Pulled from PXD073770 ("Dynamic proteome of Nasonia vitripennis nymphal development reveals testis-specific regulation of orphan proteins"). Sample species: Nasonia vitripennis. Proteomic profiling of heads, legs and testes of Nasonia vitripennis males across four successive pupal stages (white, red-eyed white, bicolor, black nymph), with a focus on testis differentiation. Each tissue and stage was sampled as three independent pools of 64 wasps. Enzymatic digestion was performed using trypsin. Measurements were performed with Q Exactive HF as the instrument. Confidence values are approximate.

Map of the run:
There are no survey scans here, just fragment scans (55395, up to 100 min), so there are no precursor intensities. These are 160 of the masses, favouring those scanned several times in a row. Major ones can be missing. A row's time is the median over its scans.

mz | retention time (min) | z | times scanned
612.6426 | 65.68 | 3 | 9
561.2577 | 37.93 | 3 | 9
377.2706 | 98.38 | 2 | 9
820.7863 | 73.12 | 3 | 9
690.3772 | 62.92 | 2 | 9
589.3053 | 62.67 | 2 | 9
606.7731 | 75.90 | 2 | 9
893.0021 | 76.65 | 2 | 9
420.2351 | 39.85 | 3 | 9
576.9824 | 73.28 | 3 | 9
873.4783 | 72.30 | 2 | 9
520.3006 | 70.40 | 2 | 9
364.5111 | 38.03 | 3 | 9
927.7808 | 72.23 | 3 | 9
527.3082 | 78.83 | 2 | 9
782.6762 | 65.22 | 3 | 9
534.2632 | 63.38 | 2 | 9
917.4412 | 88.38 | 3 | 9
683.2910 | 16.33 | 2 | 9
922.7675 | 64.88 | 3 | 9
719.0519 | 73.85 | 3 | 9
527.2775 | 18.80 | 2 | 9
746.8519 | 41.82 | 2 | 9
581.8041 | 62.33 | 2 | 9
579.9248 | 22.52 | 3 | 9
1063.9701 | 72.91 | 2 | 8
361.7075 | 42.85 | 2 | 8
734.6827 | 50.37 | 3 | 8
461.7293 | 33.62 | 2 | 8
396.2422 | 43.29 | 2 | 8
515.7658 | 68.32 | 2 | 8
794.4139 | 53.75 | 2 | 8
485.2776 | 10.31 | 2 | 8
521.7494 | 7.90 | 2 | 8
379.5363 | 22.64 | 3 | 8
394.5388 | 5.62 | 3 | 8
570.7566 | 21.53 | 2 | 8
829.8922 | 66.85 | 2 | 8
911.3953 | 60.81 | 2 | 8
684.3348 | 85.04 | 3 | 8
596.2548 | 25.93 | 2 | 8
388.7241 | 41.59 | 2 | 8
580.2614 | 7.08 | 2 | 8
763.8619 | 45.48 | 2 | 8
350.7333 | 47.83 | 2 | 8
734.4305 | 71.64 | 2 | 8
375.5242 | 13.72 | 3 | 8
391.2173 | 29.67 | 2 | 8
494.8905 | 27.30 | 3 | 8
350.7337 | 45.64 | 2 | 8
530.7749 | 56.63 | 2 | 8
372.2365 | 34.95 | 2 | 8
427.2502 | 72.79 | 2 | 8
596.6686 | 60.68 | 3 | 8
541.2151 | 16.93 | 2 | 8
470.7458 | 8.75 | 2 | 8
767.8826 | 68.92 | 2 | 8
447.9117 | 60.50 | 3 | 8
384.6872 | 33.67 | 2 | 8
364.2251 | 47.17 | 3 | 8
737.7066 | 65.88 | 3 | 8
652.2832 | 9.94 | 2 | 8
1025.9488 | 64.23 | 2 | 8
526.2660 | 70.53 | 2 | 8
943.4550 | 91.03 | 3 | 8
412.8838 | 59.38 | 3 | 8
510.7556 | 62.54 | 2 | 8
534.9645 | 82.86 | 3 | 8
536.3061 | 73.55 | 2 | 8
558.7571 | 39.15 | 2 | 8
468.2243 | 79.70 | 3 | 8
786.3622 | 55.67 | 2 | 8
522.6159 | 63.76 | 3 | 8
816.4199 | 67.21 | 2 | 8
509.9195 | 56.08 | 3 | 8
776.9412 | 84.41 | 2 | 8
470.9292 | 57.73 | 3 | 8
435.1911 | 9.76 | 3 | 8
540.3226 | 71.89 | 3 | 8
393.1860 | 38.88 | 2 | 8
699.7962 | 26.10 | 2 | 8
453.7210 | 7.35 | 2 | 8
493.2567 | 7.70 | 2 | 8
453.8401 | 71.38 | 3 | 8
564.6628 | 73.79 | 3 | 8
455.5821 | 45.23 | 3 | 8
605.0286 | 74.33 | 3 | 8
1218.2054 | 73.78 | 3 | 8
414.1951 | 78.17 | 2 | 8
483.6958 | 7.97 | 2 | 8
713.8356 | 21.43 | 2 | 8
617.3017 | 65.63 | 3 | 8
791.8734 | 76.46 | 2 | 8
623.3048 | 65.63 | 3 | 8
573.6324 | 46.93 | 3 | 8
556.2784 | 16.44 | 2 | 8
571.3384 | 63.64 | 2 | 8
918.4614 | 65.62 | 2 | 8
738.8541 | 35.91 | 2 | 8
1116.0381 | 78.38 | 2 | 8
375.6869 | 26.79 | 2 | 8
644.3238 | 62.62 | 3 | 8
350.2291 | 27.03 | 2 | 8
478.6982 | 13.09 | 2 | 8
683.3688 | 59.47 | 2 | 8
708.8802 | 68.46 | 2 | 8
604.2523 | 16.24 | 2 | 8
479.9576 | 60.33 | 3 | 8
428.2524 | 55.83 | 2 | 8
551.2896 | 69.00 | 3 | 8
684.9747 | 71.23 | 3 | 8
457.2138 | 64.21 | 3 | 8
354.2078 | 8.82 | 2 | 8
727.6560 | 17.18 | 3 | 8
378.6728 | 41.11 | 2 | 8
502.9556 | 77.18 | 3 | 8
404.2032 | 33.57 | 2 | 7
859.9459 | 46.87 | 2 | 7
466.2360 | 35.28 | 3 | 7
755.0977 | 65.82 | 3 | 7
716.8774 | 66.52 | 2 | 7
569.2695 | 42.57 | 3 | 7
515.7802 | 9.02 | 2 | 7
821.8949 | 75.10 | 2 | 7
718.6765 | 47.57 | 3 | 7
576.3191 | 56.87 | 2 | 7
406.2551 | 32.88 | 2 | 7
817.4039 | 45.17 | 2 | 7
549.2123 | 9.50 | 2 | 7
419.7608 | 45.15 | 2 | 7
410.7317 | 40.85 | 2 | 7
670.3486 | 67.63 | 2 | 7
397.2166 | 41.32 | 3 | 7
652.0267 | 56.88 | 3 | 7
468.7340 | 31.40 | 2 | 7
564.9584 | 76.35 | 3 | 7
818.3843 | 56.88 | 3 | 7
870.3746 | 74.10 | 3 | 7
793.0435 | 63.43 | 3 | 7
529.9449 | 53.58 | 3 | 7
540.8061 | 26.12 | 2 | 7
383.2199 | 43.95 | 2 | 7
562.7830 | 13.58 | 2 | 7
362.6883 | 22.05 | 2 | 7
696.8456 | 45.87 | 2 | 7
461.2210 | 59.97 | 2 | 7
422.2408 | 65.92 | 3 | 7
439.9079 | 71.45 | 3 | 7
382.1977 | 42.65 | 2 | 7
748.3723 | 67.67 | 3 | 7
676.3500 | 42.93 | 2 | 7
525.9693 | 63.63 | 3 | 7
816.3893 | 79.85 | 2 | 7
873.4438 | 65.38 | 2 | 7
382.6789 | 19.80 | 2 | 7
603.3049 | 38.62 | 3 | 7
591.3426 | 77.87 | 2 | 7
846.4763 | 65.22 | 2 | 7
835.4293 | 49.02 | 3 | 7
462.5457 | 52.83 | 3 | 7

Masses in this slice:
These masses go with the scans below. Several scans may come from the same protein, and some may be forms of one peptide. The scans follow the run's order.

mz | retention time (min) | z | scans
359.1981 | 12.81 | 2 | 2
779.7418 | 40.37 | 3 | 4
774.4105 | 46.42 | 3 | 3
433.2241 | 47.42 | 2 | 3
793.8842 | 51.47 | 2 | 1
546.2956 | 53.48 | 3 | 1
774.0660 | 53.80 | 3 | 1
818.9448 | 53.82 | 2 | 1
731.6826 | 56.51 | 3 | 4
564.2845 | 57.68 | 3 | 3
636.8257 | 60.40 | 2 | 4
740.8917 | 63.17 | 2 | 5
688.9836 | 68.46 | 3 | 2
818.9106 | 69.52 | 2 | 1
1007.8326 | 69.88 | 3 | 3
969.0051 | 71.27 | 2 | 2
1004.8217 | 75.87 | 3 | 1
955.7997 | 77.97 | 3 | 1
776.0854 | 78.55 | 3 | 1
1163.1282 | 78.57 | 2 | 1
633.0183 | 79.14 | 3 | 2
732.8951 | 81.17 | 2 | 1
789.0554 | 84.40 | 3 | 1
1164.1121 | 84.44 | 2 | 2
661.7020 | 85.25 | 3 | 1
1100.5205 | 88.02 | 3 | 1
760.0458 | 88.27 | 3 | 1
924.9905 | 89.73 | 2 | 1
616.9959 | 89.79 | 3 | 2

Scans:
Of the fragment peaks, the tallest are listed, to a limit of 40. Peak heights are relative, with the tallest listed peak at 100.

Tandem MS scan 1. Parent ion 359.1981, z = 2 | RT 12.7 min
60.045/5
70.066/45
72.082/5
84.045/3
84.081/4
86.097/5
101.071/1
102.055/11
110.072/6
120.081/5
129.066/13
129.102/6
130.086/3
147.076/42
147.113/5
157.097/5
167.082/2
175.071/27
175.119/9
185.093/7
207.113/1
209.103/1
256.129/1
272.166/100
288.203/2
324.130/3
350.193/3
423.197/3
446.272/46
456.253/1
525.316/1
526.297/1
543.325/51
Peaks accounted for: 175.119 -> y1; 288.203 -> y2; 446.272 -> y4; 543.325 -> y5; 272.166 -> y5(2+); 175.071 -> b2; 525.316 -> y5-H2O; 526.297 -> y5-NH3; 60.045 -> a1; 147.076 -> a2; 350.193 -> precursor-H2O(2+); 157.097 -> SP-CO internal; 167.082 -> SP-H2O internal; 185.093 -> SP internal; 256.129 -> PSA internal; 70.066 -> immonium P; 86.097 -> immonium L/I
Sequence: SSPSALR, high, 90%

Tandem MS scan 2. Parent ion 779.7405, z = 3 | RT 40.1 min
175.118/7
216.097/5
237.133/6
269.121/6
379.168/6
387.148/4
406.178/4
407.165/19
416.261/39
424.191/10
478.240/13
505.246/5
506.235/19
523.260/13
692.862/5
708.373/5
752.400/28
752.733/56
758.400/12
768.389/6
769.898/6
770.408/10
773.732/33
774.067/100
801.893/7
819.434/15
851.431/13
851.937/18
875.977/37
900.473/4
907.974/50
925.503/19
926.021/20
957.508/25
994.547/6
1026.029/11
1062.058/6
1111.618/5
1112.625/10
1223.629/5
Peaks accounted for: 175.118 -> y1; 416.261 -> y4; 692.862 -> y13(2+); 801.893 -> y15(2+); 851.431 -> y16(2+); 907.974 -> y17(2+); 957.508 -> y18(2+); 1026.029 -> y19(2+); 216.097 -> b2; 424.191 -> b4; 523.260 -> b5; 769.898 -> y15-CH4SO(2+); 819.434 -> y16-CH4SO(2+); 875.977 -> y17-CH4SO(2+); 269.121 -> b3-H2O; 406.178 -> b4-H2O; 407.165 -> b4-NH3; 505.246 -> b5-H2O; 506.235 -> b5-NH3; 758.400 -> precursor-CH4SO(3+); 773.732 -> precursor-H2O(3+); 774.067 -> precursor-NH3(3+); 237.133 -> HV internal; 851.937 -> y16(2+) 13C
Sequence: QSAHVIVM[+15.9949]AATNRPNSIDGALR, high, 90%

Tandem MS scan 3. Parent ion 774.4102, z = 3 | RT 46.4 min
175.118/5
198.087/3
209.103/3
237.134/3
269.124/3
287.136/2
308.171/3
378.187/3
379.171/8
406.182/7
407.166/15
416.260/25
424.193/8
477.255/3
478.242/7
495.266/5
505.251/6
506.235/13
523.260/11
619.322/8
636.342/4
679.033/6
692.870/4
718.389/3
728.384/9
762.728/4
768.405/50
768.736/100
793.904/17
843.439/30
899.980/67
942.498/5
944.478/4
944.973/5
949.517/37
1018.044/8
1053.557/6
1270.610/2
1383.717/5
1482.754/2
Compared with scan 2, the neutral mass is about 15.99 Da lighter. Recurring here: that scan's b4, b5, y1, y4 and y13(2+). Moved by the same mass, divided by the ion's charge: that scan's y15(2+) to 793.904, y16(2+) to 843.439, y17(2+) to 899.980, y18(2+) to 949.517, y19(2+) to 1018.044.
Peaks accounted for: 175.118 -> y1; 416.260 -> y4; 942.498 -> y9; 692.870 -> y13(2+); 728.384 -> y14(2+); 793.904 -> y15(2+); 843.439 -> y16(2+); 899.980 -> y17(2+); 949.517 -> y18(2+); 1018.044 -> y19(2+); 679.033 -> y19(3+); 1053.557 -> y20(2+); 287.136 -> b3; 424.193 -> b4; 523.260 -> b5; 636.342 -> b6; 198.087 -> b2-H2O; 269.124 -> b3-H2O; 406.182 -> b4-H2O; 407.166 -> b4-NH3; 505.251 -> b5-H2O; 506.235 -> b5-NH3; 619.322 -> b6-NH3; 718.389 -> b7-NH3; 944.478 -> b18-H2O(2+); 944.973 -> b18-NH3(2+); 495.266 -> a5; 768.405 -> precursor-H2O(3+); 768.736 -> precursor-NH3(3+); 209.103 -> AH internal; 237.134 -> HV internal; 308.171 -> AHV internal
Sequence: QSAHVIVMAATNRPNSIDGALR, very high, 99%

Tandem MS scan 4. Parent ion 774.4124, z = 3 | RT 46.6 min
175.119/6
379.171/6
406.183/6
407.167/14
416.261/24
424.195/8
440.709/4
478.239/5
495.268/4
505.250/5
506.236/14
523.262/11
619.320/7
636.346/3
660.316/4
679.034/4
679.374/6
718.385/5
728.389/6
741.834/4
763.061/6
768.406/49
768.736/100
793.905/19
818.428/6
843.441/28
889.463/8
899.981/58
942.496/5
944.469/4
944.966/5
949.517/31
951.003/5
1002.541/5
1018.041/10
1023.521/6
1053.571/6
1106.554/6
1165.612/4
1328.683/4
The same precursor as scan 3 and at about the same time. Shared peaks include that scan's y14(2+), y15(2+), y16(2+), y17(2+), y18(2+), y19(2+), y19(3+) and y20(2+).
Peaks accounted for: 175.119 -> y1; 416.261 -> y4; 942.496 -> y9; 728.389 -> y14(2+); 793.905 -> y15(2+); 843.441 -> y16(2+); 899.981 -> y17(2+); 949.517 -> y18(2+); 1018.041 -> y19(2+); 679.034 -> y19(3+); 1053.571 -> y20(2+); 424.195 -> b4; 523.262 -> b5; 636.346 -> b6; 406.183 -> b4-H2O; 407.167 -> b4-NH3; 505.250 -> b5-H2O; 506.236 -> b5-NH3; 619.320 -> b6-NH3; 718.385 -> b7-NH3; 944.469 -> b18-H2O(2+); 944.966 -> b18-NH3(2+); 495.268 -> a5; 768.406 -> precursor-H2O(3+); 768.736 -> precursor-NH3(3+); 679.374 -> y19(3+) 13C
Sequence: QSAHVIVMAATNRPNSIDGALR, high, 90%

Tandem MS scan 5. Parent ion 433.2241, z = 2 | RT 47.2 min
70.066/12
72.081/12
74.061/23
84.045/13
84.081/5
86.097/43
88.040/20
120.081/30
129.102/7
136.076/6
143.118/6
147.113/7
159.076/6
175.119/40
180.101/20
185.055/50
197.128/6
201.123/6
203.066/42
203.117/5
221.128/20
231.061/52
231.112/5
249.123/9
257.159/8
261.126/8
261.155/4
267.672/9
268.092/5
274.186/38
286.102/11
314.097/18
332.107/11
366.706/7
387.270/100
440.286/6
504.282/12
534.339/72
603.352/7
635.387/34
Peaks accounted for: 175.119 -> y1; 274.186 -> y2; 387.270 -> y3; 534.339 -> y4; 267.672 -> y4(2+); 635.387 -> y5; 231.061 -> b2; 332.107 -> b3; 257.159 -> y2-NH3; 366.706 -> y6-H2O(2+); 314.097 -> b3-H2O; 88.040 -> a1; 203.066 -> a2; 221.128 -> TF-CO internal; 231.112 -> TF-H2O internal; 249.123 -> TF internal; 72.081 -> immonium V; 74.061 -> immonium T; 86.097 -> immonium L/I; 120.081 -> immonium F
Sequence: DDTFIVR, very high, 99%

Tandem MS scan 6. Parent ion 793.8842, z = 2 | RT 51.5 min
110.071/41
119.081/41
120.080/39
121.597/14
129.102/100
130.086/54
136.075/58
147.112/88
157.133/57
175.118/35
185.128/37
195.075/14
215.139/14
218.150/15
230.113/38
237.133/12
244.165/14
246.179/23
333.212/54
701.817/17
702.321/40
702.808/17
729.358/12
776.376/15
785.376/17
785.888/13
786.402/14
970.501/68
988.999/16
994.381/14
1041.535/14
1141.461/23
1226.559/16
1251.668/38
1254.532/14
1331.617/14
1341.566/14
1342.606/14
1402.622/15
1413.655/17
Peaks accounted for: 147.112 -> y1; 246.179 -> y2; 333.212 -> y3; 1331.617 -> y11; 1402.622 -> y12; 701.817 -> y12(2+); 185.128 -> b2; 994.381 -> b9; 1141.461 -> b10; 1254.532 -> b11; 1341.566 -> b12; 129.102 -> y1-H2O; 130.086 -> y1-NH3; 157.133 -> a2; 785.376 -> precursor-NH3(2+); 120.080 -> immonium F
Sequence: AIANEC[+57.0215]QANFISVK plus a sodium ion in place of a proton (+21.982 Da), site not determined, low, 40%

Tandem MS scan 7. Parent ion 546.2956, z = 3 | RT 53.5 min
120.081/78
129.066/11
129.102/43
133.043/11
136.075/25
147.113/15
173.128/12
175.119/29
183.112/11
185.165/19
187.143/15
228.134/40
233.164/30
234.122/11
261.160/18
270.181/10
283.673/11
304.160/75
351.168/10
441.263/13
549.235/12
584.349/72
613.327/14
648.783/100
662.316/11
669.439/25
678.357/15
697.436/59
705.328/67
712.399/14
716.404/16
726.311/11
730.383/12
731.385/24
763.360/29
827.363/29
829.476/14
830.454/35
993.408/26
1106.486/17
Peaks accounted for: 147.113 -> y1; 351.168 -> y3; 726.311 -> y6; 827.363 -> y7; 584.349 -> b5; 697.436 -> b6; 129.102 -> y1-H2O; 549.235 -> y5-CH4SO; 662.316 -> y6-CH4SO; 763.360 -> y7-CH4SO; 283.673 -> b5-H2O(2+); 669.439 -> a6
Sequence: RIVSQLLTLM[+15.9949]DGM[+15.9949]K, high, 90%

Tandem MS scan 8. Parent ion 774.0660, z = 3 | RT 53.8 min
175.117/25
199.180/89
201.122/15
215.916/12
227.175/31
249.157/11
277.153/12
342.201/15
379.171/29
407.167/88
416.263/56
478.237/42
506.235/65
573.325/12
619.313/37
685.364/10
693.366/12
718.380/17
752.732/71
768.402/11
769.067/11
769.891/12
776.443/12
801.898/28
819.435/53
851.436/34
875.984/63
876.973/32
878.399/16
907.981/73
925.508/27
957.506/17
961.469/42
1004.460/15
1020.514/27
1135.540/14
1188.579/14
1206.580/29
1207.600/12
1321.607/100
Against scan 2, this peptide measures about 17.02 Da lighter. Recurring here: scan 2's y1, y4, y15(2+), y16(2+), y17(2+) and y18(2+). Shifted by that mass: scan 2's b4 to 407.167, b5 to 506.235.
Peaks accounted for: 175.117 -> y1; 416.263 -> y4; 801.898 -> y15(2+); 851.436 -> y16(2+); 907.981 -> y17(2+); 957.506 -> y18(2+); 407.167 -> b4; 506.235 -> b5; 619.313 -> b6; 718.380 -> b7; 819.435 -> y16-CH4SO(2+); 925.508 -> y18-CH4SO(2+); 379.171 -> a4; 478.237 -> a5; 752.732 -> precursor-CH4SO(3+); 768.402 -> precursor-NH3(3+)
Sequence: [-17.0265]-QSAHVIVM[+15.9949]AATNRPNSIDGALR, high, 90%
Probably mixed in: IIDADDESTIQSLK [z=2] - 227.175 -> b2; 342.201 -> b3; 776.443 -> y7; 1020.514 -> y9; 1135.540 -> y10; 1206.580 -> y11; 1321.607 -> y12

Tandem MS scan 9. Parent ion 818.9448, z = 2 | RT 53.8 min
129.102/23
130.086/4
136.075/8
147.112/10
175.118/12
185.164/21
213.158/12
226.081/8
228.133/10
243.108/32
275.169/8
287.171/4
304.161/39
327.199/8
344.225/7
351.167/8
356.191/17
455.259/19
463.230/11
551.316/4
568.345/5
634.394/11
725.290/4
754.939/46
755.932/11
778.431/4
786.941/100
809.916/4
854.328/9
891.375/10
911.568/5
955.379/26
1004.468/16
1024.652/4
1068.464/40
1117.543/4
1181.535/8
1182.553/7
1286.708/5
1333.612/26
Peaks accounted for: 147.112 -> y1; 351.167 -> y3; 911.568 -> b8; 1024.652 -> b9; 1286.708 -> b11; 129.102 -> y1-H2O; 130.086 -> y1-NH3; 287.171 -> y3-CH4SO; 786.941 -> precursor-CH4SO(2+)
Sequence: RIVSQLLTLM[+15.9949]DGM[+15.9949]K, high, 90%

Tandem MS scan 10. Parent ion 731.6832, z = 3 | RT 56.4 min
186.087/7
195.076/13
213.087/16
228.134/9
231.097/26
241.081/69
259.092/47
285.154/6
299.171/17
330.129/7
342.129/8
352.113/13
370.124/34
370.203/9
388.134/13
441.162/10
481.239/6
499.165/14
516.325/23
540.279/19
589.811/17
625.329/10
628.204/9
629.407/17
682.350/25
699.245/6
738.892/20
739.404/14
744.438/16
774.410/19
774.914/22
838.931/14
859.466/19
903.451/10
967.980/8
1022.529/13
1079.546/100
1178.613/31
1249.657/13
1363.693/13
Peaks accounted for: 516.325 -> y5; 629.407 -> y6; 744.438 -> y7; 859.466 -> y8; 1022.529 -> y9; 1079.546 -> y10; 540.279 -> y10(2+); 1178.613 -> y11; 589.811 -> y11(2+); 1249.657 -> y12; 625.329 -> y12(2+); 1363.693 -> y13; 682.350 -> y13(2+); 738.892 -> y14(2+); 774.410 -> y15(2+); 838.931 -> y16(2+); 903.451 -> y17(2+); 967.980 -> y18(2+); 259.092 -> b2; 388.134 -> b3; 241.081 -> b2-H2O; 370.124 -> b3-H2O; 499.165 -> b4-H2O; 628.204 -> b5-H2O; 699.245 -> b6-H2O; 231.097 -> a2; 186.087 -> NA internal; 228.134 -> LN internal; 285.154 -> NAV internal; 299.171 -> ALN internal; 330.129 -> EEA internal; 774.914 -> y15(2+) 13C
Sequence: EEEEEALNAVGYDDIGGVRK, very high, 99%

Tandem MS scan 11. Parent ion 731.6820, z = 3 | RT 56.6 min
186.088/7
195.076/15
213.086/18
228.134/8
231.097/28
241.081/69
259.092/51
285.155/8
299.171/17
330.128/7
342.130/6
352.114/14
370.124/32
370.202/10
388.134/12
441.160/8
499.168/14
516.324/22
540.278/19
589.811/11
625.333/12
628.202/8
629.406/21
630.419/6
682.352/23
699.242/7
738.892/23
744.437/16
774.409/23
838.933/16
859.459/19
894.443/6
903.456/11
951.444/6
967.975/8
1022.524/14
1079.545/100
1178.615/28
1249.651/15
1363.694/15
Same precursor as scan 10 and at about the same time. The peaks in common include scan 10's y12(2+), y13, y13(2+), y14(2+), y15(2+), y16(2+), y17(2+) and y18(2+).
Peaks accounted for: 516.324 -> y5; 629.406 -> y6; 744.437 -> y7; 859.459 -> y8; 1022.524 -> y9; 1079.545 -> y10; 540.278 -> y10(2+); 1178.615 -> y11; 589.811 -> y11(2+); 1249.651 -> y12; 625.333 -> y12(2+); 1363.694 -> y13; 682.352 -> y13(2+); 738.892 -> y14(2+); 774.409 -> y15(2+); 838.933 -> y16(2+); 903.456 -> y17(2+); 967.975 -> y18(2+); 259.092 -> b2; 388.134 -> b3; 894.443 -> y17-H2O(2+); 241.081 -> b2-H2O; 370.124 -> b3-H2O; 499.168 -> b4-H2O; 628.202 -> b5-H2O; 699.242 -> b6-H2O; 231.097 -> a2; 186.088 -> NA internal; 228.134 -> LN internal; 285.155 -> NAV internal; 299.171 -> ALN internal; 330.128 -> EEA internal
Sequence: EEEEEALNAVGYDDIGGVRK, very high, 99%

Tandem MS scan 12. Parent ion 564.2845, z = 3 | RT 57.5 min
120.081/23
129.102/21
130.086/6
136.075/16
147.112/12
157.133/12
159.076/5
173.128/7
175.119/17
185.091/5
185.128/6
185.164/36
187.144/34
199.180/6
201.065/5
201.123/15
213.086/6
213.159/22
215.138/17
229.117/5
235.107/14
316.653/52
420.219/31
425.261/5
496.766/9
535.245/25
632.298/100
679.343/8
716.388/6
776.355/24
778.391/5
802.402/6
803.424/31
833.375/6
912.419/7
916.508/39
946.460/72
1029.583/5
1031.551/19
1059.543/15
Peaks accounted for: 175.119 -> y1; 420.219 -> y4; 535.245 -> y5; 632.298 -> y6; 316.653 -> y6(2+); 802.402 -> y8; 776.355 -> b6; 946.460 -> b8; 1059.543 -> b9; 235.107 -> a2; 1031.551 -> a9; 159.076 -> TG internal; 185.091 -> PD-CO internal; 201.123 -> ID-CO internal; 213.086 -> PD internal; 229.117 -> ID internal; 120.081 -> immonium F
Sequence: FDREIDIGIPDSTGR, very high, 99%

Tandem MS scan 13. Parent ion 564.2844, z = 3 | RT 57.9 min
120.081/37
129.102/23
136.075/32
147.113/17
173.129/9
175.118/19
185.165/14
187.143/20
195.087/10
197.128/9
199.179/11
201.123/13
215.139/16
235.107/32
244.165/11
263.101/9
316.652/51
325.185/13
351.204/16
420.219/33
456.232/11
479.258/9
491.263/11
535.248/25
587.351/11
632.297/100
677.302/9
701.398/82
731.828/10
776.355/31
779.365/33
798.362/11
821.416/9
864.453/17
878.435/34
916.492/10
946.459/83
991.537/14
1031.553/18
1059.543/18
Same precursor as scan 12 and at about the same time. The peaks in common include that scan's b6, b8, b9, y1, y4, y5, y6 and y6(2+).
Peaks accounted for: 175.118 -> y1; 420.219 -> y4; 535.248 -> y5; 632.297 -> y6; 316.652 -> y6(2+); 263.101 -> b2; 776.355 -> b6; 946.459 -> b8; 1059.543 -> b9; 235.107 -> a2; 1031.553 -> a9; 120.081 -> immonium F
Sequence: FDREIDIGIPDSTGR, very high, 99%

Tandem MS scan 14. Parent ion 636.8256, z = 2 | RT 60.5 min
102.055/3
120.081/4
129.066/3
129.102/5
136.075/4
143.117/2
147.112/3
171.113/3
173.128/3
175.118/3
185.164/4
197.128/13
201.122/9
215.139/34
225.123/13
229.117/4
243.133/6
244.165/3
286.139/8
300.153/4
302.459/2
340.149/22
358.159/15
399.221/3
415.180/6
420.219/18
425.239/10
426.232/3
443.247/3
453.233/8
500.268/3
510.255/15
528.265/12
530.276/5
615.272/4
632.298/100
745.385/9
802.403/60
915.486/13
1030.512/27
Compared with scan 13, this peptide measures about 418.19 Da lighter. Shared peaks include scan 13's y1, y4 and y6. Moved by the same mass: scan 13's b6 to 358.159 (b3 here), b8 to 528.265 (b5 here).
Peaks accounted for: 175.118 -> y1; 420.219 -> y4; 632.298 -> y6; 745.385 -> y7; 802.403 -> y8; 915.486 -> y9; 1030.512 -> y10; 243.133 -> b2; 358.159 -> b3; 528.265 -> b5; 615.272 -> y6-NH3; 225.123 -> b2-H2O; 340.149 -> b3-H2O; 453.233 -> b4-H2O; 510.255 -> b5-H2O; 102.055 -> a1; 215.139 -> a2; 500.268 -> a5; 143.117 -> IG-CO internal; 171.113 -> IG internal; 201.122 -> ID-CO internal; 229.117 -> ID internal; 286.139 -> DIG internal; 399.221 -> IDIG internal
Sequence: EIDIGIPDSTGR, very high, 99%

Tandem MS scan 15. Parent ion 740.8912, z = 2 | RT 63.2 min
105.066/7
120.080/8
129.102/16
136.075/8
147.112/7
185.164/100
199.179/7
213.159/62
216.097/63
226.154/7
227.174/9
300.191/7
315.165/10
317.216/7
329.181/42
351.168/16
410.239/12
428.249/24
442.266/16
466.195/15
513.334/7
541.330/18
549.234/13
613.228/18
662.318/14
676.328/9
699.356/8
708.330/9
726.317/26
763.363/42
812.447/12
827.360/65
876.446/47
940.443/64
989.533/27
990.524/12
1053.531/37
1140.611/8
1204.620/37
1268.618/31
Relative to scan 7, the neutral mass is about 156.10 Da lighter. Shared peaks include scan 7's y1, y3, y6 and y7. Moved by the same mass: scan 7's b5 to 428.249 (b4 here), b6 to 541.330 (b5 here).
Peaks accounted for: 147.112 -> y1; 351.168 -> y3; 466.195 -> y4; 613.228 -> y5; 726.317 -> y6; 827.360 -> y7; 940.443 -> y8; 1053.531 -> y9; 1268.618 -> y11; 213.159 -> b2; 300.191 -> b3; 428.249 -> b4; 541.330 -> b5; 129.102 -> y1-H2O; 549.234 -> y5-CH4SO; 662.318 -> y6-CH4SO; 763.363 -> y7-CH4SO; 876.446 -> y8-CH4SO; 989.533 -> y9-CH4SO; 1204.620 -> y11-CH4SO; 410.239 -> b4-H2O; 185.164 -> a2; 513.334 -> a5; 199.179 -> LL-CO internal; 216.097 -> SQ internal; 227.174 -> LL internal; 315.165 -> VSQ internal; 329.181 -> SQL internal; 442.266 -> SQLL internal
Sequence: IVSQLLTLM[+15.9949]DGM[+15.9949]K, very high, 99%

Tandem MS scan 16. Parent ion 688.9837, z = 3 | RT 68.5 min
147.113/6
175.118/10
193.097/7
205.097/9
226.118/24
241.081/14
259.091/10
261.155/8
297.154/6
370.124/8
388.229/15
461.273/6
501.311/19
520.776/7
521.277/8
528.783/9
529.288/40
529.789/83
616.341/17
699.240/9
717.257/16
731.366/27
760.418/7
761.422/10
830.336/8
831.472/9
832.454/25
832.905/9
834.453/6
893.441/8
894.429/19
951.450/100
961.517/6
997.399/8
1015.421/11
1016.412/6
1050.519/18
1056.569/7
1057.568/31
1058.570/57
Relative to scan 11, this peptide measures about 128.09 Da lighter. The peaks in common include scan 11's b2. Moved by the same mass: that scan's y5 to 388.229 (y4 here), y6 to 501.311 (y5 here), y7 to 616.341 (y6 here), y8 to 731.366 (y7 here), y9 to 894.429 (y8 here).
Peaks accounted for: 175.118 -> y1; 388.229 -> y4; 501.311 -> y5; 616.341 -> y6; 731.366 -> y7; 894.429 -> y8; 951.450 -> y9; 1050.519 -> y10; 259.091 -> b2; 717.257 -> b6; 830.336 -> b7; 1015.421 -> b9; 241.081 -> b2-H2O; 370.124 -> b3-H2O; 699.240 -> b6-H2O; 997.399 -> b9-H2O
Sequence: EEEEEALNAVGYDDIGGVR, very high, 99%

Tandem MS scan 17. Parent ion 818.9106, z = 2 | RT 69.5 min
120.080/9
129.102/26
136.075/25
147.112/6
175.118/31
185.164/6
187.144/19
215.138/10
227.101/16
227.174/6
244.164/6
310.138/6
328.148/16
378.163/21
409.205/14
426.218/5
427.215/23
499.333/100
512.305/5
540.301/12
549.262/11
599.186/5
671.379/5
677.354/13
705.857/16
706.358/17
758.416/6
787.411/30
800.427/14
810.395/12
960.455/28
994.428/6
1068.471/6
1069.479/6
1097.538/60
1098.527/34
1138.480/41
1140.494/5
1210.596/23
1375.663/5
Peaks accounted for: 175.118 -> y1; 499.333 -> y4; 671.379 -> y6; 800.427 -> y7; 960.455 -> y8; 549.262 -> y9(2+); 1210.596 -> y10; 705.857 -> y12(2+); 227.101 -> b2; 328.148 -> b3; 427.215 -> b4; 540.301 -> b5; 677.354 -> b6; 1138.480 -> b10; 310.138 -> b3-H2O; 409.205 -> b4-H2O; 512.305 -> a5; 810.395 -> precursor-NH3(2+); 706.358 -> y12(2+) 13C
Sequence: PETVIHC[+57.0215]EGDPVKR, very high, 99%

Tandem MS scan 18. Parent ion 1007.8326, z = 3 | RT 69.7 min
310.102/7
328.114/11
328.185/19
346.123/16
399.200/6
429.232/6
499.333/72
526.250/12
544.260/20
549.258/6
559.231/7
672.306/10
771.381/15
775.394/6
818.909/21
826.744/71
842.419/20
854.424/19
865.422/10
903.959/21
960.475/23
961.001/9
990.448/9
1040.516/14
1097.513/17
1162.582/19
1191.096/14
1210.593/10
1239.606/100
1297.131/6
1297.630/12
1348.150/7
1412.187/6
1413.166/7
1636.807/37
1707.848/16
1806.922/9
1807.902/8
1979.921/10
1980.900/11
Against scan 17, this peptide measures about 1384.67 Da heavier. The peaks in common include scan 17's y4, y9(2+) and y10.
Peaks accounted for: 499.333 -> y4; 1097.513 -> y9; 549.258 -> y9(2+); 1210.593 -> y10; 1636.807 -> y14; 818.909 -> y14(2+); 1707.848 -> y15; 854.424 -> y15(2+); 1806.922 -> y16; 903.959 -> y16(2+); 1040.516 -> y18(2+); 1162.582 -> y20(2+); 1191.096 -> y21(2+); 1239.606 -> y22(2+); 1297.131 -> y23(2+); 1412.187 -> y25(2+); 328.185 -> b3; 429.232 -> b4; 544.260 -> b5; 526.250 -> b5-H2O; 328.114 -> ETD-H2O internal; 346.123 -> ETD internal; 399.200 -> PGPF internal; 559.231 -> PGPFC[+57.0215] internal; 1297.630 -> y23(2+) 13C
Sequence: VVETDPGPFC[+57.0215]IVAPETVIHC[+57.0215]EGDPVKR, very high, 99%

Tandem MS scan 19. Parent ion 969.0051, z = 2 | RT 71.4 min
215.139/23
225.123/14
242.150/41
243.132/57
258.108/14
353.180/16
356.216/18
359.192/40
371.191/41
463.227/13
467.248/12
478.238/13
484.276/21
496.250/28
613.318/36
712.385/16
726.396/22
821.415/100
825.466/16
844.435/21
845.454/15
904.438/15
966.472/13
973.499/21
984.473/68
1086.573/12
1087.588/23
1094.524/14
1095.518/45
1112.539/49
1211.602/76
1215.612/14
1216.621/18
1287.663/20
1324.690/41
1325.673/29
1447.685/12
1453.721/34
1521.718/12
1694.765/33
Peaks accounted for: 359.192 -> y3; 496.250 -> y4; 821.415 -> y7; 984.473 -> y8; 1112.539 -> y9; 1211.602 -> y10; 1324.690 -> y11; 1453.721 -> y12; 243.132 -> b2; 356.216 -> b3; 484.276 -> b4; 613.318 -> b5; 726.396 -> b6; 825.466 -> b7; 478.238 -> y4-H2O; 966.472 -> y8-H2O; 1094.524 -> y9-H2O; 1095.518 -> y9-NH3; 225.123 -> b2-H2O; 467.248 -> b4-NH3; 215.139 -> a2; 242.150 -> LQ internal; 258.108 -> QE internal; 353.180 -> ELQ-H2O internal; 371.191 -> ELQ internal; 463.227 -> PVEH internal
Sequence: LELQELVQYPVEHPDK, very high, 99%

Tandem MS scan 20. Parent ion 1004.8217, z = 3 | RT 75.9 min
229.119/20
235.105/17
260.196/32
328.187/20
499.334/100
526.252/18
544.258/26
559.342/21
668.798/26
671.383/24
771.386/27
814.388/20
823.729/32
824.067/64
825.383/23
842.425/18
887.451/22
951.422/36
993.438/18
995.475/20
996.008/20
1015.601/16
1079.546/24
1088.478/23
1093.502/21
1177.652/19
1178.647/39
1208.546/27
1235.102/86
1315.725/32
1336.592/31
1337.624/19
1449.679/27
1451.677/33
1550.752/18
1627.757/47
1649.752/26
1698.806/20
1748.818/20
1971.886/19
Peaks accounted for: 499.334 -> y4; 671.383 -> y6; 951.422 -> y8; 1088.478 -> y9; 1627.757 -> y14; 814.388 -> y14(2+); 1698.806 -> y15; 1235.102 -> y22(2+); 328.187 -> b3; 544.258 -> b5; 526.252 -> b5-H2O
Sequence: VVETDPGPFC[+57.0215]IVAPETVIHC[+47.9847]EGDPVKR, low, 40%

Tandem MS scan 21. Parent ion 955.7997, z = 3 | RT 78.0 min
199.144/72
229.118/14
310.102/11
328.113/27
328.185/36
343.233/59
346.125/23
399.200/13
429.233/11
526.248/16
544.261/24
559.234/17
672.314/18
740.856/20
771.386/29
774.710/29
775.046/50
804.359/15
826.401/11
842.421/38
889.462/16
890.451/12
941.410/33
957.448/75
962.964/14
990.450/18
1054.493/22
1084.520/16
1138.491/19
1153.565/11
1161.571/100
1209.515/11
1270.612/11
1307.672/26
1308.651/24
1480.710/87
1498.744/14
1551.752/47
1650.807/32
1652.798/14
Relative to scan 18, this peptide measures about 156.10 Da lighter. Recurring here: scan 18's b3, b4 and b5. Shifted by that mass, divided by the ion's charge: scan 18's y4 to 343.233 (y3 here), y9 to 941.410 (y8 here), y10 to 1054.493 (y9 here), y14 to 1480.710 (y13 here), y14(2+) to 740.856 (y13(2+) here).
Peaks accounted for: 343.233 -> y3; 804.359 -> y7; 941.410 -> y8; 1054.493 -> y9; 1153.565 -> y10; 1480.710 -> y13; 740.856 -> y13(2+); 1551.752 -> y14; 1650.807 -> y15; 1084.520 -> y19(2+); 1161.571 -> y21(2+); 199.144 -> b2; 328.185 -> b3; 429.233 -> b4; 544.261 -> b5; 526.248 -> b5-H2O; 229.118 -> VE internal; 328.113 -> ETD-H2O internal; 346.125 -> ETD internal; 399.200 -> PGPF internal; 559.234 -> PGPFC[+57.0215] internal; 672.314 -> PGPFC[+57.0215]I internal
Sequence: VVETDPGPFC[+57.0215]IVAPETVIHC[+57.0215]EGDPVK, very high, 99%

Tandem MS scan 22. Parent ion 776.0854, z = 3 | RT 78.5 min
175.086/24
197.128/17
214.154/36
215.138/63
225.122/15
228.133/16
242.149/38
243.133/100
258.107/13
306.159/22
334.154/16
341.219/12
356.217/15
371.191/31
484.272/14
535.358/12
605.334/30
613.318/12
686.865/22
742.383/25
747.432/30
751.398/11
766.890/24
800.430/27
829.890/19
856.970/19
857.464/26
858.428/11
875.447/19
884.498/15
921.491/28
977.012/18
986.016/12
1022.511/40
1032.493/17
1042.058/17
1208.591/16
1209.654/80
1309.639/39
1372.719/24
Peaks accounted for: 535.358 -> y4; 747.432 -> y6; 884.498 -> y7; 1209.654 -> y10; 605.334 -> y10(2+); 1372.719 -> y11; 686.865 -> y11(2+); 800.430 -> y13(2+); 856.970 -> y14(2+); 921.491 -> y15(2+); 1042.058 -> y17(2+); 243.133 -> b2; 356.217 -> b3; 484.272 -> b4; 613.318 -> b5; 742.383 -> y12-NH3(2+); 977.012 -> y16-NH3(2+); 225.122 -> b2-H2O; 215.138 -> a2; 197.128 -> PV internal; 214.154 -> LQ-CO internal; 228.133 -> VQ internal; 242.149 -> LQ internal; 258.107 -> QE internal; 341.219 -> LVQ internal; 371.191 -> ELQ internal; 857.464 -> y14(2+) 13C
Sequence: LELQELVQYPVEHPDKFLK picked at isotope +1, high, 90%

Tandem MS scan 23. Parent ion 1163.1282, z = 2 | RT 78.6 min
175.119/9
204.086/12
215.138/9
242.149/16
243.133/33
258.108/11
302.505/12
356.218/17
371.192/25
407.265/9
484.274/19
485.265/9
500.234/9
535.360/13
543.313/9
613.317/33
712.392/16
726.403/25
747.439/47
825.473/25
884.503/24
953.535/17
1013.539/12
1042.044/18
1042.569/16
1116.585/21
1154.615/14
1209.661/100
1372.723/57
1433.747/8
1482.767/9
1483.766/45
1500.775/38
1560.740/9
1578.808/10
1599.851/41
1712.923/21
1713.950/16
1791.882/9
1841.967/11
Against scan 19, the neutral mass is about 388.25 Da heavier. Shared peaks include scan 19's b2, b3, b4, b5, b6 and b7. Shifted by that mass: that scan's y3 to 747.439 (y6 here), y4 to 884.503 (y7 here), y7 to 1209.661 (y10 here), y8 to 1372.723 (y11 here), y9 to 1500.775 (y12 here).
Peaks accounted for: 407.265 -> y3; 535.360 -> y4; 747.439 -> y6; 884.503 -> y7; 1013.539 -> y8; 1209.661 -> y10; 1372.723 -> y11; 1500.775 -> y12; 1599.851 -> y13; 1712.923 -> y14; 1841.967 -> y15; 243.133 -> b2; 356.218 -> b3; 484.274 -> b4; 613.317 -> b5; 726.403 -> b6; 825.473 -> b7; 953.535 -> b8; 1116.585 -> b9; 1578.808 -> b13; 1482.767 -> y12-H2O; 1483.766 -> y12-NH3; 215.138 -> a2; 1154.615 -> precursor-NH3(2+); 242.149 -> LQ internal; 258.108 -> QE internal; 371.192 -> ELQ internal; 500.234 -> ELQE internal
Sequence: LELQELVQYPVEHPDKFLK, very high, 99%

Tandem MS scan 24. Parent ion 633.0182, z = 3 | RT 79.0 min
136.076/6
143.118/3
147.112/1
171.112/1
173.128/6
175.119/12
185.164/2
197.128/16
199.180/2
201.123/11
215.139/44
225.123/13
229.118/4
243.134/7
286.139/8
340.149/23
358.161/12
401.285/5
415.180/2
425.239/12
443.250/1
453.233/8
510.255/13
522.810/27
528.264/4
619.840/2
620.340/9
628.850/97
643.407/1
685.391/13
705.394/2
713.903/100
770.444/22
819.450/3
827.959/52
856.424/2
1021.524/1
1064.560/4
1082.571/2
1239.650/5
Against scan 14, this peptide measures about 624.40 Da heavier. The peaks in common include scan 14's b2, b3, b5 and y1.
Peaks accounted for: 175.119 -> y1; 401.285 -> y3; 643.407 -> y5; 522.810 -> y9(2+); 628.850 -> y11(2+); 685.391 -> y12(2+); 713.903 -> y13(2+); 770.444 -> y14(2+); 827.959 -> y15(2+); 243.134 -> b2; 358.161 -> b3; 528.264 -> b5; 619.840 -> y11-H2O(2+); 620.340 -> y11-NH3(2+); 705.394 -> y13-NH3(2+); 819.450 -> y15-NH3(2+); 225.123 -> b2-H2O; 340.149 -> b3-H2O; 453.233 -> b4-H2O; 510.255 -> b5-H2O; 215.139 -> a2; 143.118 -> IG-CO internal; 171.112 -> IG internal; 201.123 -> ID-CO internal; 229.118 -> ID internal; 286.139 -> DIG internal
Sequence: EIDIGIPDSTGRLEILR, very high, 99%

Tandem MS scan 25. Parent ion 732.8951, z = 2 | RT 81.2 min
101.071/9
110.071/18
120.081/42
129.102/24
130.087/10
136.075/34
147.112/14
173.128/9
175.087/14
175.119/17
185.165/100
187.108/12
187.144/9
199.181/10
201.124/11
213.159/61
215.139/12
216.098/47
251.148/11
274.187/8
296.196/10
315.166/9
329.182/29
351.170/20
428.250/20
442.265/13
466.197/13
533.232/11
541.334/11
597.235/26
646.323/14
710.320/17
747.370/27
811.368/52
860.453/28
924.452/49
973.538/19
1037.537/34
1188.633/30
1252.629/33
Compared with scan 15, this peptide measures about 15.99 Da lighter. Shared peaks include scan 15's b2, b4, b5, y1, y3 and y4. Moved by the same mass: scan 15's y5 to 597.235, y6 to 710.320, y7 to 811.368, y8 to 924.452, y9 to 1037.537.
Peaks accounted for: 147.112 -> y1; 351.170 -> y3; 466.197 -> y4; 597.235 -> y5; 710.320 -> y6; 811.368 -> y7; 924.452 -> y8; 1037.537 -> y9; 1252.629 -> y11; 213.159 -> b2; 428.250 -> b4; 541.334 -> b5; 129.102 -> y1-H2O; 130.087 -> y1-NH3; 646.323 -> y6-CH4SO; 747.370 -> y7-CH4SO; 860.453 -> y8-CH4SO; 973.538 -> y9-CH4SO; 1188.633 -> y11-CH4SO; 185.165 -> a2; 187.108 -> VS internal; 187.144 -> LT-CO internal; 215.139 -> LT internal; 216.098 -> SQ internal; 315.166 -> VSQ internal; 329.182 -> SQL internal; 442.265 -> SQLL internal; 101.071 -> immonium Q
Sequence: IVSQLLTLMDGM[+15.9949]K, very high, 99%

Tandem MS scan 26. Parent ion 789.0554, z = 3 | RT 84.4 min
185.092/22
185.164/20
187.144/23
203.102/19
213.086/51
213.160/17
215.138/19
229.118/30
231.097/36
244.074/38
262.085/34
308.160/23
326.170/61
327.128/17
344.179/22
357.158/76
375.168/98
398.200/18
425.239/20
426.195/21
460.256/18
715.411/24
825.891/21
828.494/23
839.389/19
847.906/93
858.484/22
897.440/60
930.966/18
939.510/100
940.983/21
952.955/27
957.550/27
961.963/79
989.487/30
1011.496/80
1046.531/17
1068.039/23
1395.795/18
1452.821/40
Peaks accounted for: 715.411 -> y7; 828.494 -> y8; 847.906 -> y15(2+); 897.440 -> y16(2+); 961.963 -> y17(2+); 1011.496 -> y18(2+); 1068.039 -> y19(2+); 231.097 -> b2; 344.179 -> b3; 839.389 -> y15-NH3(2+); 952.955 -> y17-H2O(2+); 213.086 -> b2-H2O; 326.170 -> b3-H2O; 425.239 -> b4-H2O; 203.102 -> a2; 185.164 -> IV-CO internal; 187.144 -> TI-CO internal; 213.160 -> IV internal; 215.138 -> TI internal; 229.118 -> VE internal
Sequence: ETIVEVPTVTWEDIGGLQNVK plus a calcium ion in place of two protons (+37.947 Da), site not determined, low, 40%

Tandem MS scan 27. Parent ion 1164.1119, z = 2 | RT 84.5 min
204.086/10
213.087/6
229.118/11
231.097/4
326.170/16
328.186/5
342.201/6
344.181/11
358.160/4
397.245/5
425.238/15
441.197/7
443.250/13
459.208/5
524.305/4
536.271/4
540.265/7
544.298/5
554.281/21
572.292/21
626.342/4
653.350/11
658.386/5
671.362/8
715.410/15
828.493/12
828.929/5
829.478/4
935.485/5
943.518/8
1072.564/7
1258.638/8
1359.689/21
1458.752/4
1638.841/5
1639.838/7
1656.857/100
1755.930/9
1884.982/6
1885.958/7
Peaks accounted for: 658.386 -> y6; 715.410 -> y7; 828.493 -> y8; 943.518 -> y9; 1072.564 -> y10; 1258.638 -> y11; 1359.689 -> y12; 1458.752 -> y13; 1656.857 -> y15; 828.929 -> y15(2+); 1755.930 -> y16; 1884.982 -> y17; 231.097 -> b2; 344.181 -> b3; 443.250 -> b4; 572.292 -> b5; 671.362 -> b6; 1638.841 -> y15-H2O; 1639.838 -> y15-NH3; 213.087 -> b2-H2O; 326.170 -> b3-H2O; 425.238 -> b4-H2O; 554.281 -> b5-H2O; 653.350 -> b6-H2O; 544.298 -> a5; 229.118 -> VE internal; 328.186 -> VEV internal; 342.201 -> IVE internal; 358.160 -> EDI internal; 397.245 -> VPTV internal
Sequence: ETIVEVPTVTWEDIGGLQNVK, very high, 99%

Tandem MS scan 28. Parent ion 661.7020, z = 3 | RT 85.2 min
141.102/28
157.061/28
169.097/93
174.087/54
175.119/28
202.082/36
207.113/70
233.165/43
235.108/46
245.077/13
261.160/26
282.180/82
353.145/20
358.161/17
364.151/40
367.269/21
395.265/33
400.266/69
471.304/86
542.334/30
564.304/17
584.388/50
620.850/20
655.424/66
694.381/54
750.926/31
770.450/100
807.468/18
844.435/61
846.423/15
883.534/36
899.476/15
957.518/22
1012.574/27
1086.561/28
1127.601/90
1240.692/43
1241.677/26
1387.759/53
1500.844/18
Peaks accounted for: 175.119 -> y1; 400.266 -> y3; 471.304 -> y4; 584.388 -> y5; 655.424 -> y6; 770.450 -> y7; 883.534 -> y8; 1012.574 -> y9; 1127.601 -> y10; 564.304 -> y10(2+); 1240.692 -> y11; 620.850 -> y11(2+); 1387.759 -> y12; 694.381 -> y12(2+); 1500.844 -> y13; 750.926 -> y13(2+); 807.468 -> y14(2+); 202.082 -> b2; 353.145 -> b4-NH3; 174.087 -> a2; 141.102 -> PA-CO internal; 169.097 -> PA internal; 233.165 -> IF-CO internal; 245.077 -> DE internal; 261.160 -> IF internal; 282.180 -> PAI internal; 358.161 -> IDE internal; 395.265 -> PAII internal; 542.334 -> PAIIF internal
Sequence: NSPAIIFIDELDAIAPKR, very high, 99%

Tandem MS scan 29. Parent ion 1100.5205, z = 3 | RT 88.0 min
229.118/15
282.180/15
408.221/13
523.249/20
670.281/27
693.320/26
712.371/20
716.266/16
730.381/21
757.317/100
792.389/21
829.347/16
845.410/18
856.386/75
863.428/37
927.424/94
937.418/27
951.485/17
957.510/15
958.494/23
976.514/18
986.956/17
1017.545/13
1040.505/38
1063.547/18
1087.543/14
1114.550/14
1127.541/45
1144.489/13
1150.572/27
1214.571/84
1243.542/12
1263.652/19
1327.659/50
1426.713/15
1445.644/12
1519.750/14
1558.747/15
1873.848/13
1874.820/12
Peaks accounted for: 408.221 -> y3; 523.249 -> y4; 670.281 -> y5; 757.317 -> y6; 856.386 -> y7; 927.424 -> y8; 1040.505 -> y9; 1127.541 -> y10; 1214.571 -> y11; 1327.659 -> y12; 1426.713 -> y13; 730.381 -> b6; 845.410 -> b7; 958.494 -> b8; 1087.543 -> b9; 1445.644 -> b12; 1558.747 -> b13; 1873.848 -> b16; 937.418 -> b16(2+); 986.956 -> b17(2+); 693.320 -> y6-CH4SO; 792.389 -> y7-CH4SO; 863.428 -> y8-CH4SO; 976.514 -> y9-CH4SO; 1063.547 -> y10-CH4SO; 1150.572 -> y11-CH4SO; 1263.652 -> y12-CH4SO; 712.371 -> b6-H2O; 229.118 -> DL internal
Sequence: EKMDLIDLEDDQIDAEVLSSLAVSM[+15.9949]DNFK, very high, 99%

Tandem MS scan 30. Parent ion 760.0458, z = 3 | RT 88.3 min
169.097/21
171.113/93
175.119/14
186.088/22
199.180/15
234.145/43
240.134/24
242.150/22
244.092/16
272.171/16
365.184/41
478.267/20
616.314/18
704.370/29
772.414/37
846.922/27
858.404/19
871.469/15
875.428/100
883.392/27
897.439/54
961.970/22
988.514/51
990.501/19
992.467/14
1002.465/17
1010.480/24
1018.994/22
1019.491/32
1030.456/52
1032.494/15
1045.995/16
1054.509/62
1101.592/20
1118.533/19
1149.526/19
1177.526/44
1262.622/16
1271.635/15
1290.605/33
Peaks accounted for: none made
Sequence: unknown

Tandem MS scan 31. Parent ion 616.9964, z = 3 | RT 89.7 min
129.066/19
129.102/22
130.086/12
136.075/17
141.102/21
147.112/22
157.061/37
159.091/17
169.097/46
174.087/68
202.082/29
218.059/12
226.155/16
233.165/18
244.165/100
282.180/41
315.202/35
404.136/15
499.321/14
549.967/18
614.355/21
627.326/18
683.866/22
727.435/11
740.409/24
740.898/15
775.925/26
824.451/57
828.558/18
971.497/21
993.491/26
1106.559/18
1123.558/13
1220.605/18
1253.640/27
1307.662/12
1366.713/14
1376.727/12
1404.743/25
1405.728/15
Relative to scan 28, the neutral mass is about 134.12 Da lighter. Shared peaks include that scan's b2. Shifted by that mass, divided by the ion's charge: that scan's y10 to 993.491 (y9 here), y11 to 1106.559 (y10 here), y12 to 1253.640 (y11 here), y12(2+) to 627.326 (y11(2+) here), y13 to 1366.713 (y12 here).
Peaks accounted for: 147.112 -> y1; 244.165 -> y2; 315.202 -> y3; 499.321 -> y5; 614.355 -> y6; 727.435 -> y7; 993.491 -> y9; 1106.559 -> y10; 1253.640 -> y11; 627.326 -> y11(2+); 1366.713 -> y12; 683.866 -> y12(2+); 740.409 -> y13(2+); 775.925 -> y14(2+); 824.451 -> y15(2+); 549.967 -> y15(3+); 202.082 -> b2; 129.102 -> y1-H2O; 130.086 -> y1-NH3; 226.155 -> y2-H2O; 174.087 -> a2; 141.102 -> PA-CO internal; 169.097 -> PA internal; 282.180 -> PAI internal
Sequence: NSPAIIFIDELDAIAPK + a sodium ion in place of a proton (+21.982 Da) (site open), high, 90%

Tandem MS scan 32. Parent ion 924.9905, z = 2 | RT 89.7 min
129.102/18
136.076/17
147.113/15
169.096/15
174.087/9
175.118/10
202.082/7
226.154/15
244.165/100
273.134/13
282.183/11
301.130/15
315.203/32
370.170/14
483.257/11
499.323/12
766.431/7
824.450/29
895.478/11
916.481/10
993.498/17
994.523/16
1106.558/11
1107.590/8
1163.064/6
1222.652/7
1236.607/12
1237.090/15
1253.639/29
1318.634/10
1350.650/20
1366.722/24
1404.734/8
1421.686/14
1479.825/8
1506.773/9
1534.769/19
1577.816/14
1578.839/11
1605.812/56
Same neutral mass as scan 31, at another charge and at about the same time. A modification may sit on another residue here, which would move the fragments between the two sites. Recurring here: that scan's y1, y2, y3, y5, y10, y11, y12 and y15(2+).
Peaks accounted for: 147.113 -> y1; 244.165 -> y2; 315.203 -> y3; 499.323 -> y5; 1106.558 -> y10; 1253.639 -> y11; 1366.722 -> y12; 824.450 -> y15(2+); 202.082 -> b2; 370.170 -> b4; 483.257 -> b5; 993.498 -> b9; 1350.650 -> b12; 1421.686 -> b13; 1534.769 -> b14; 1605.812 -> b15; 129.102 -> y1-H2O; 226.154 -> y2-H2O; 1236.607 -> y11-NH3; 174.087 -> a2; 1506.773 -> a14; 1577.816 -> a15; 916.481 -> precursor-NH3(2+); 169.096 -> PA internal; 282.183 -> PAI internal
Sequence: NSPAIIFIDELDAIAPK with a sodium ion in place of a proton (+21.982 Da) (unlocalised), high, 90%

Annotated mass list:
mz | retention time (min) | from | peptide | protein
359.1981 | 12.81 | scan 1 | SSPSALR | vesicle-fusing ATPase (A0A7M7G6V3)
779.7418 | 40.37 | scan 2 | QSAHVIVM[+15.9949]AATNRPNSIDGALR | vesicle-fusing ATPase (A0A7M7G6V3)
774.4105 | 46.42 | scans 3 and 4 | QSAHVIVMAATNRPNSIDGALR | vesicle-fusing ATPase (A0A7M7G6V3)
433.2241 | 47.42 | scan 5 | DDTFIVR | vesicle-fusing ATPase (A0A7M7G6V3)
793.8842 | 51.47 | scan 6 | AIANEC[+57.0215]QANFISVK with a sodium ion in place of a proton (+21.982 Da) (unlocalised) (only a guess) | vesicle-fusing ATPase (A0A7M7G6V3), if the peptide is right
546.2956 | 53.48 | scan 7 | RIVSQLLTLM[+15.9949]DGM[+15.9949]K | vesicle-fusing ATPase (A0A7M7G6V3)
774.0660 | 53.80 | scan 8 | [-17.0265]-QSAHVIVM[+15.9949]AATNRPNSIDGALR | vesicle-fusing ATPase (A0A7M7G6V3)
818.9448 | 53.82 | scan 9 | RIVSQLLTLM[+15.9949]DGM[+15.9949]K | vesicle-fusing ATPase (A0A7M7G6V3)
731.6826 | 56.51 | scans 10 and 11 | EEEEEALNAVGYDDIGGVRK | vesicle-fusing ATPase (A0A7M7G6V3)
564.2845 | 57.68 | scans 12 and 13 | FDREIDIGIPDSTGR | vesicle-fusing ATPase (A0A7M7G6V3)
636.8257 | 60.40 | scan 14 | EIDIGIPDSTGR | vesicle-fusing ATPase (A0A7M7G6V3)
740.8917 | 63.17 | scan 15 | IVSQLLTLM[+15.9949]DGM[+15.9949]K | vesicle-fusing ATPase (A0A7M7G6V3)
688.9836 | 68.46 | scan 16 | EEEEEALNAVGYDDIGGVR | vesicle-fusing ATPase (A0A7M7G6V3)
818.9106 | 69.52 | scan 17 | PETVIHC[+57.0215]EGDPVKR | vesicle-fusing ATPase (A0A7M7G6V3)
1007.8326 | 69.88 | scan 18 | VVETDPGPFC[+57.0215]IVAPETVIHC[+57.0215]EGDPVKR | vesicle-fusing ATPase (A0A7M7G6V3)
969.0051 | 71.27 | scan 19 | LELQELVQYPVEHPDK | vesicle-fusing ATPase (A0A7M7G6V3)
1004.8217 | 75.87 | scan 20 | VVETDPGPFC[+57.0215]IVAPETVIHC[+47.9847]EGDPVKR (only a guess) | vesicle-fusing ATPase (A0A7M7G6V3), if the peptide is right
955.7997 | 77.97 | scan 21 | VVETDPGPFC[+57.0215]IVAPETVIHC[+57.0215]EGDPVK | vesicle-fusing ATPase (A0A7M7G6V3)
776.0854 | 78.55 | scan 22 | LELQELVQYPVEHPDKFLK picked at isotope +1 | vesicle-fusing ATPase (A0A7M7G6V3)
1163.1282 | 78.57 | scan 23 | LELQELVQYPVEHPDKFLK | vesicle-fusing ATPase (A0A7M7G6V3)
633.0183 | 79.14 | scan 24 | EIDIGIPDSTGRLEILR | vesicle-fusing ATPase (A0A7M7G6V3)
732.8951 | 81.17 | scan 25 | IVSQLLTLMDGM[+15.9949]K | vesicle-fusing ATPase (A0A7M7G6V3)
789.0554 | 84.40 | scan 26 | ETIVEVPTVTWEDIGGLQNVK with a calcium ion in place of two protons (+37.947 Da) (unlocalised) (only a guess) | vesicle-fusing ATPase (A0A7M7G6V3), if the peptide is right
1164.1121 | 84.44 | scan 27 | ETIVEVPTVTWEDIGGLQNVK | vesicle-fusing ATPase (A0A7M7G6V3)
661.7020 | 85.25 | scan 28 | NSPAIIFIDELDAIAPKR | vesicle-fusing ATPase (A0A7M7G6V3)
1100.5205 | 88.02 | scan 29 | EKMDLIDLEDDQIDAEVLSSLAVSM[+15.9949]DNFK | vesicle-fusing ATPase (A0A7M7G6V3)
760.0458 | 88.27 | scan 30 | unknown | -
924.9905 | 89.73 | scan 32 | NSPAIIFIDELDAIAPK with a sodium ion in place of a proton (+21.982 Da); the site is not settled | vesicle-fusing ATPase (A0A7M7G6V3)
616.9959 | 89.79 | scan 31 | NSPAIIFIDELDAIAPK plus a sodium ion in place of a proton (+21.982 Da), site not determined | vesicle-fusing ATPase (A0A7M7G6V3)

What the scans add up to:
- Scans 1, 2, 3, 4, 5, 7, 8, 9, 10, 11, 12, 13, 14, 15, 16, 17, 18, 19, 21, 22, 23, 24, 25, 27, 28, 29, 31 and 32: 19 peptides of vesicle-fusing ATPase (A0A7M7G6V3). These scans cover residues 147-153, 163-209, 294-311, 321-356, 361-380, 423-451 and 457-503 of its 801 residues. Scans 6, 20 and 26 may belong here too.